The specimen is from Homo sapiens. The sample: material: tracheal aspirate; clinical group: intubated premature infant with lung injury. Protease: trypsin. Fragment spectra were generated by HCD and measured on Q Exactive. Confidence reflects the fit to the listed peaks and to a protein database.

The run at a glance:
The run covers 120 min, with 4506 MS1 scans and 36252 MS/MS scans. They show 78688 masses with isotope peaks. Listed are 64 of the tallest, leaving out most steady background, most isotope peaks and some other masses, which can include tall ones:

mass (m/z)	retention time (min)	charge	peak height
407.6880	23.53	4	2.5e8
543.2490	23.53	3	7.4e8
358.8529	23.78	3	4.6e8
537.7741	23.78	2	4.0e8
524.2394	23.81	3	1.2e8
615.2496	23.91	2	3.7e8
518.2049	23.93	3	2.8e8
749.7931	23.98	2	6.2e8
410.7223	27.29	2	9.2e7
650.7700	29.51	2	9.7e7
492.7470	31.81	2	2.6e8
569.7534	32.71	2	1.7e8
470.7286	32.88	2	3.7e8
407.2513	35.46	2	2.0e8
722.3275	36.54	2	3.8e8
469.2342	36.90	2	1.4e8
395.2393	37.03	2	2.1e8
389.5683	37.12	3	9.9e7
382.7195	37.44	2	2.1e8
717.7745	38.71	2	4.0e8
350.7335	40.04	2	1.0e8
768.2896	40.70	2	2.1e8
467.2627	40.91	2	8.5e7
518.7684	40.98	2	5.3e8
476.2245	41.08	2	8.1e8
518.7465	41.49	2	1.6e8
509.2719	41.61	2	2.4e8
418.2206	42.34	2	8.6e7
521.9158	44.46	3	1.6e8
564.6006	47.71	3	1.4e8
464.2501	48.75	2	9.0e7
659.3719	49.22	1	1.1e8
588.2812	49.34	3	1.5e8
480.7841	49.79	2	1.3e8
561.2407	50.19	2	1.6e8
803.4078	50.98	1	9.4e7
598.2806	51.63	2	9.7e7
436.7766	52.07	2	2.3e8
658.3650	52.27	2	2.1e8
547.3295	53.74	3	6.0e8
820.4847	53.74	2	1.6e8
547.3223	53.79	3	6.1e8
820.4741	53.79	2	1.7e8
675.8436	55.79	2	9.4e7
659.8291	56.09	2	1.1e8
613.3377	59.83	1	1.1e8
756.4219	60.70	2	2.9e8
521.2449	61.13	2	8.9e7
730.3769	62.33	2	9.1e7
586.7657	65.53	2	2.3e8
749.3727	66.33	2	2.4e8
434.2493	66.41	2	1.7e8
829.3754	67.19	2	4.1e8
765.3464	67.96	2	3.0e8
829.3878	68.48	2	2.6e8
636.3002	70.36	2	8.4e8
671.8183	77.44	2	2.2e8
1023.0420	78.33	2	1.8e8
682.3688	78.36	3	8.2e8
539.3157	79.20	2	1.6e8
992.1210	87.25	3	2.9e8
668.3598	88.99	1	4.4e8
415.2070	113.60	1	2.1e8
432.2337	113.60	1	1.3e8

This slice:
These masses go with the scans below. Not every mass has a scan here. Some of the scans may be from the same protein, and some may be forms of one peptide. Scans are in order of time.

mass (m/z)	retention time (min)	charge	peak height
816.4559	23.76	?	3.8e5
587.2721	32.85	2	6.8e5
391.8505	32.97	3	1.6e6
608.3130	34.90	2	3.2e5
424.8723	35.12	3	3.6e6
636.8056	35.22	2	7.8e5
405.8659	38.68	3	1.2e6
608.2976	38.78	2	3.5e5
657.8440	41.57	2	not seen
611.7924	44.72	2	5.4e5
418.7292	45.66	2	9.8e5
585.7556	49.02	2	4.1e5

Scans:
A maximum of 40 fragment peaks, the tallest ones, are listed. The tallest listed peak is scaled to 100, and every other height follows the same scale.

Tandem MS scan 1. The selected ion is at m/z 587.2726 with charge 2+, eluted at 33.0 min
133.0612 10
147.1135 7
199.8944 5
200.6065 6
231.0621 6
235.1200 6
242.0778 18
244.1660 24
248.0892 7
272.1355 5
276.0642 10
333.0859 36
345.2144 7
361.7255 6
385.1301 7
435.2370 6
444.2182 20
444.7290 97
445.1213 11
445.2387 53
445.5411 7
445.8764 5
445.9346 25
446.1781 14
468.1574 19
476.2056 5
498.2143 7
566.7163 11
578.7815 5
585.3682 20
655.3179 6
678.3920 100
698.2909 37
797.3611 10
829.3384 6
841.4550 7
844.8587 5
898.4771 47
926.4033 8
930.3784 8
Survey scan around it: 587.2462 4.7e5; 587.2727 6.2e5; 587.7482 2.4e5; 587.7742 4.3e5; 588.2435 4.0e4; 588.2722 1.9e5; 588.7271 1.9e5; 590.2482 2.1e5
Rank 1: DC[Carbamidomethyl]GYPHVTPK, probability 0.99
Peak labels: y1 at 147.11, y2 at 244.17, b2 at 276.06, b3 at 333.09, y3 at 345.21, int. PHVT at 435.24, y6 at 678.39, b7 at 829.34, y7 at 841.46, y8 at 898.48, b8 at 930.38

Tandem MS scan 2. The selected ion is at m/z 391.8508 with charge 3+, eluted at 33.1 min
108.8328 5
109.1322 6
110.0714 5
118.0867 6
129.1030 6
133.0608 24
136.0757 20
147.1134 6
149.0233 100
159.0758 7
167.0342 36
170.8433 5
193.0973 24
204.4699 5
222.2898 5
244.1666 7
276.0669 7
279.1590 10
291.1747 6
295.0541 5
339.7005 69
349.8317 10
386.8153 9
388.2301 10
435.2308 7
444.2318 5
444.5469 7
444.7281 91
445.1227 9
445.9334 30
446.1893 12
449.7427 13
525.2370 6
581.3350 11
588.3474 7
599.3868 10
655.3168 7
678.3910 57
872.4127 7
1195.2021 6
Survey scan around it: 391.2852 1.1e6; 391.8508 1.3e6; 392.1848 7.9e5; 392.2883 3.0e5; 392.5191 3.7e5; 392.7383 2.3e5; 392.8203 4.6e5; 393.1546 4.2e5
The same neutral mass as scan 1, at another charge and at about the same time. Recurring here: scan 1's b2, y1, y2 and y6.
Rank 1: DC[Carbamidomethyl]GYPHVTPK, probability 0.99
Peak labels: immonium H at 110.07, y1-18 at 129.10, immonium Y at 136.08, y1 at 147.11, y2 at 244.17, b2 at 276.07, y5^2+ at 291.17, y6^2+ at 339.70, y8^2+ at 449.74, y5 at 581.34, y6 at 678.39

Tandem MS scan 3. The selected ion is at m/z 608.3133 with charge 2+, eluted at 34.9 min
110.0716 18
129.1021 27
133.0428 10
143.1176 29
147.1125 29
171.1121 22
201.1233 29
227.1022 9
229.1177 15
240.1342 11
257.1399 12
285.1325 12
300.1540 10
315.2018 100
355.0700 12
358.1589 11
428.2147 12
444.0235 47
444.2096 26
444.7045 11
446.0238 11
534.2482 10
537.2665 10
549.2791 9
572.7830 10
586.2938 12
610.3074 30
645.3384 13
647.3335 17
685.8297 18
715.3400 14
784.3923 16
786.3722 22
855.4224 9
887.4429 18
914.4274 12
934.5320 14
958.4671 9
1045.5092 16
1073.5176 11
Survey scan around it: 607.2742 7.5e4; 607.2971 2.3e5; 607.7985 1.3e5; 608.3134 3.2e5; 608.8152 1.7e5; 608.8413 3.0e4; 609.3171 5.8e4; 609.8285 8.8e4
Rank 1: GLSANQC[Carbamidomethyl]AVPAK, probability 0.99
Peak labels: y1-18 at 129.10, immonium C(cam) at 133.04, a2 at 143.12, y1 at 147.11, b2 at 171.11, y2-17 at 201.12, b3-18 at 240.13, y3 at 315.20, y6 at 645.34, y8 at 887.44, y9 at 958.47, y10 at 1045.51

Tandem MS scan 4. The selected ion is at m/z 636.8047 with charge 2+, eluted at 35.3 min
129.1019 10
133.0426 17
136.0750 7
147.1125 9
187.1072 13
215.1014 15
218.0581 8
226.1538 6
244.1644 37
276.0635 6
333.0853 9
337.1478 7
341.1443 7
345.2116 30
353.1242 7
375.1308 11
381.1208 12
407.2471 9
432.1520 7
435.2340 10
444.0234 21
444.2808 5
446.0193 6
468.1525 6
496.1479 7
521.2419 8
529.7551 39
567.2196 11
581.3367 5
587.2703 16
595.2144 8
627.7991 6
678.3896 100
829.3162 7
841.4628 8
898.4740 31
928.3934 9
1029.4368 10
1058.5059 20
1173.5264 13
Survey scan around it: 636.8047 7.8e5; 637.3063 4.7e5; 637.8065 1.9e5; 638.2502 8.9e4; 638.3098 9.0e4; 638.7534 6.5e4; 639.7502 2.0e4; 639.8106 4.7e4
Compared with scan 1, this peptide measures about 99.06 Da heavier. The peaks in common include that scan's y1, y2, y3, y6 and y8. Shifted by that mass: scan 1's b2 to 375.13 (b3 here), b3 to 432.15 (b4 here), b7 to 928.39 (b8 here), b8 to 1029.44 (b9 here).
Rank 1: VDC[Carbamidomethyl]GYPHVTPK, probability 0.99
Peak labels: y1-18 at 129.10, immonium C(cam) at 133.04, immonium Y at 136.08, y1 at 147.11, a2 at 187.11, b2 at 215.10, int. C[Carbamidomethyl]G at 218.06, y2-18 at 226.15, y2 at 244.16, int. DC[Carbamidomethyl] at 276.06, int. DC[Carbamidomethyl]G at 333.09, y3 at 345.21, b3 at 375.13, int. C[Carbamidomethyl]GY at 381.12, b4 at 432.15, int. PHVT at 435.23, y4 at 444.28, int. DC[Carbamidomethyl]GY at 496.15, y9-17^2+ at 521.24, y9^2+ at 529.76, a5 at 567.22, y5 at 581.34, y10^2+ at 587.27, b5 at 595.21, p-18^2+ at 627.80, y6 at 678.39, y8 at 898.47, b8 at 928.39, b9 at 1029.44, y9 at 1058.51, y10 at 1173.53

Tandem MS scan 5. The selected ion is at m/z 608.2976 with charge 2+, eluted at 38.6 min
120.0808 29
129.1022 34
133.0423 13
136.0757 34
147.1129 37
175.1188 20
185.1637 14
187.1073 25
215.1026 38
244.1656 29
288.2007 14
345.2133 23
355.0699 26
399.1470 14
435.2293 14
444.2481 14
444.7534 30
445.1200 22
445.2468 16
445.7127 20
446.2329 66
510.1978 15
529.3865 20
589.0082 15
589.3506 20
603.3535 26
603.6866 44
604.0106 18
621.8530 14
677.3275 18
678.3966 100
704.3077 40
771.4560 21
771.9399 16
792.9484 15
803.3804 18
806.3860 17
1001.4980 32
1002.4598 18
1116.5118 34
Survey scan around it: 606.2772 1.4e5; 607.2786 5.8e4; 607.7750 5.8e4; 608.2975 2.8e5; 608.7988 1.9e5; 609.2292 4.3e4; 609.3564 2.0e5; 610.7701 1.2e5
Against scan 4, this peptide measures about 57.01 Da lighter. Shared peaks include that scan's b2, y1, y2, y3 and y6. Moved by the same mass: scan 4's y10 to 1116.51.
Rank 1: VDCGYPHVTPK, probability 0.99
Peak labels: y1-18 at 129.10, immonium Y at 136.08, y1 at 147.11, a2 at 187.11, b2 at 215.10, y2 at 244.17, y3 at 345.21, y6 at 678.40, y10 at 1116.51

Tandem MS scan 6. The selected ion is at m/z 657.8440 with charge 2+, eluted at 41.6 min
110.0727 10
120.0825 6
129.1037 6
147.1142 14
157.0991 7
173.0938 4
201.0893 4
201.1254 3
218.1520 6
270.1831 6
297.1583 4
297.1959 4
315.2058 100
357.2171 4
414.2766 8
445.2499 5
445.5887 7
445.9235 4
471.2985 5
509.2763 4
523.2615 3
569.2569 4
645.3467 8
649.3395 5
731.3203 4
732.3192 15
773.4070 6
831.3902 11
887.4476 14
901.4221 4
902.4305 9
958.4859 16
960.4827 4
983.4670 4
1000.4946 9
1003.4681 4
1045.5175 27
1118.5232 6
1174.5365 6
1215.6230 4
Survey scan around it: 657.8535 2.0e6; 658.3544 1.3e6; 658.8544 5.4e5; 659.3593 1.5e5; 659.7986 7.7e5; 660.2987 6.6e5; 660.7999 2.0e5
Relative to scan 3, this peptide measures about 99.06 Da heavier. Shared peaks include scan 3's y1, y3, y6, y8, y9 and y10.
Rank 1: VGLSANQC[Carbamidomethyl]AVPAK, probability 0.99
Peak labels: a2 at 129.10, y1 at 147.11, b2 at 157.10, y2-17 at 201.13, y2 at 218.15, b3 at 270.18, y3-18 at 297.20, y3 at 315.21, b4 at 357.22, y4 at 414.28, y10^2+ at 523.26, y6 at 645.35, p-17^2+ at 649.34, y7 at 773.41, y8 at 887.45, b9 at 901.42, y9 at 958.49, b10-17 at 983.47, b10 at 1000.49, y10 at 1045.52, y12 at 1215.62

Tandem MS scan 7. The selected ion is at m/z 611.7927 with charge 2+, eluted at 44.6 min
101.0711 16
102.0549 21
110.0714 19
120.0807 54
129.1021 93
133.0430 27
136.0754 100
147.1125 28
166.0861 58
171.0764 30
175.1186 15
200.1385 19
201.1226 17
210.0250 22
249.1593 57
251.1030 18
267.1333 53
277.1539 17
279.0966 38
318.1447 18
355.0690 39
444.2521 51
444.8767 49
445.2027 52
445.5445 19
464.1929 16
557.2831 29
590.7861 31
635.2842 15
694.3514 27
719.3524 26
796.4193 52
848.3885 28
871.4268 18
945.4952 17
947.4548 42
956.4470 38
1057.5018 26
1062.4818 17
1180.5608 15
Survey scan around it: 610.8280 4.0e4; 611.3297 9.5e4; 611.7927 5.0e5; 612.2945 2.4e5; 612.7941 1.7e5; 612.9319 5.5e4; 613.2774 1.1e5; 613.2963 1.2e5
Rank 1: KPLQEAEC[Carbamidomethyl]TF, probability 0.70
Peak labels: immonium Q at 101.07, immonium E at 102.05, immonium F at 120.08, immonium C(cam) at 133.04, y1 at 166.09, y2 at 267.13, b7 at 796.42, b8 at 956.45, b9 at 1057.50

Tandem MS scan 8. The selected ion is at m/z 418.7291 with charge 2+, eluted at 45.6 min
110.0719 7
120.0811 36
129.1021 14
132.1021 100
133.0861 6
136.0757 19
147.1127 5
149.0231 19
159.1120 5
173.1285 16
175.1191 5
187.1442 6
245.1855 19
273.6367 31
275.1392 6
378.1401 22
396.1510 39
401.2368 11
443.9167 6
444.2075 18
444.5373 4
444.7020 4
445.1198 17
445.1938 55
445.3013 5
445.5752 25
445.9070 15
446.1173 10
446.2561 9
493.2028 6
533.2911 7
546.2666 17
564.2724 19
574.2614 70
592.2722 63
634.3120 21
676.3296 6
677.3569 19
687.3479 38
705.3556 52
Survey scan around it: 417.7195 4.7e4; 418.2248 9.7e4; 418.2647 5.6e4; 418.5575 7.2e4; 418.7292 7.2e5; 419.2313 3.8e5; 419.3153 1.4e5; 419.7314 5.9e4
Rank 1: YMTPVIL, probability 0.90
Peak labels: y1 at 132.10, immonium Y at 136.08, y2 at 245.19, b3-18 at 378.14, b3 at 396.15, b4 at 493.20, b5-18 at 574.26, b5 at 592.27, a6 at 677.36, b6-18 at 687.35, b6 at 705.36

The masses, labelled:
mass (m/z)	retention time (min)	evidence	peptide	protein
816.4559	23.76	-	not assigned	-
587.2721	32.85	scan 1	DC[Carbamidomethyl]GYPHVTPK	TFF3
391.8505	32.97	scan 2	DC[Carbamidomethyl]GYPHVTPK	TFF3
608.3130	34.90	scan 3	GLSANQC[Carbamidomethyl]AVPAK	TFF3
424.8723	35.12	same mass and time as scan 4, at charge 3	VDC[Carbamidomethyl]GYPHVTPK	TFF3
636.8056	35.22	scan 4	VDC[Carbamidomethyl]GYPHVTPK	TFF3
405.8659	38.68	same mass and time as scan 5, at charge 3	VDCGYPHVTPK	TFF3
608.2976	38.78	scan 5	VDCGYPHVTPK	TFF3
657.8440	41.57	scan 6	VGLSANQC[Carbamidomethyl]AVPAK	TFF3
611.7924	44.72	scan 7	KPLQEAEC[Carbamidomethyl]TF (uncertain)	TFF3, if the peptide is right
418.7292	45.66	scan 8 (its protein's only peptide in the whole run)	YMTPVIL	ADCY6 (rests on one peptide)
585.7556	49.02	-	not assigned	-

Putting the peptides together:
- Scans 1, 2, 3, 4, 5 and 6: 4 peptides of Trefoil factor 3 (TFF3, Q07654). These scans cover residues 25-37 and 40-50 of its 80 residues. Scan 7 may belong here too.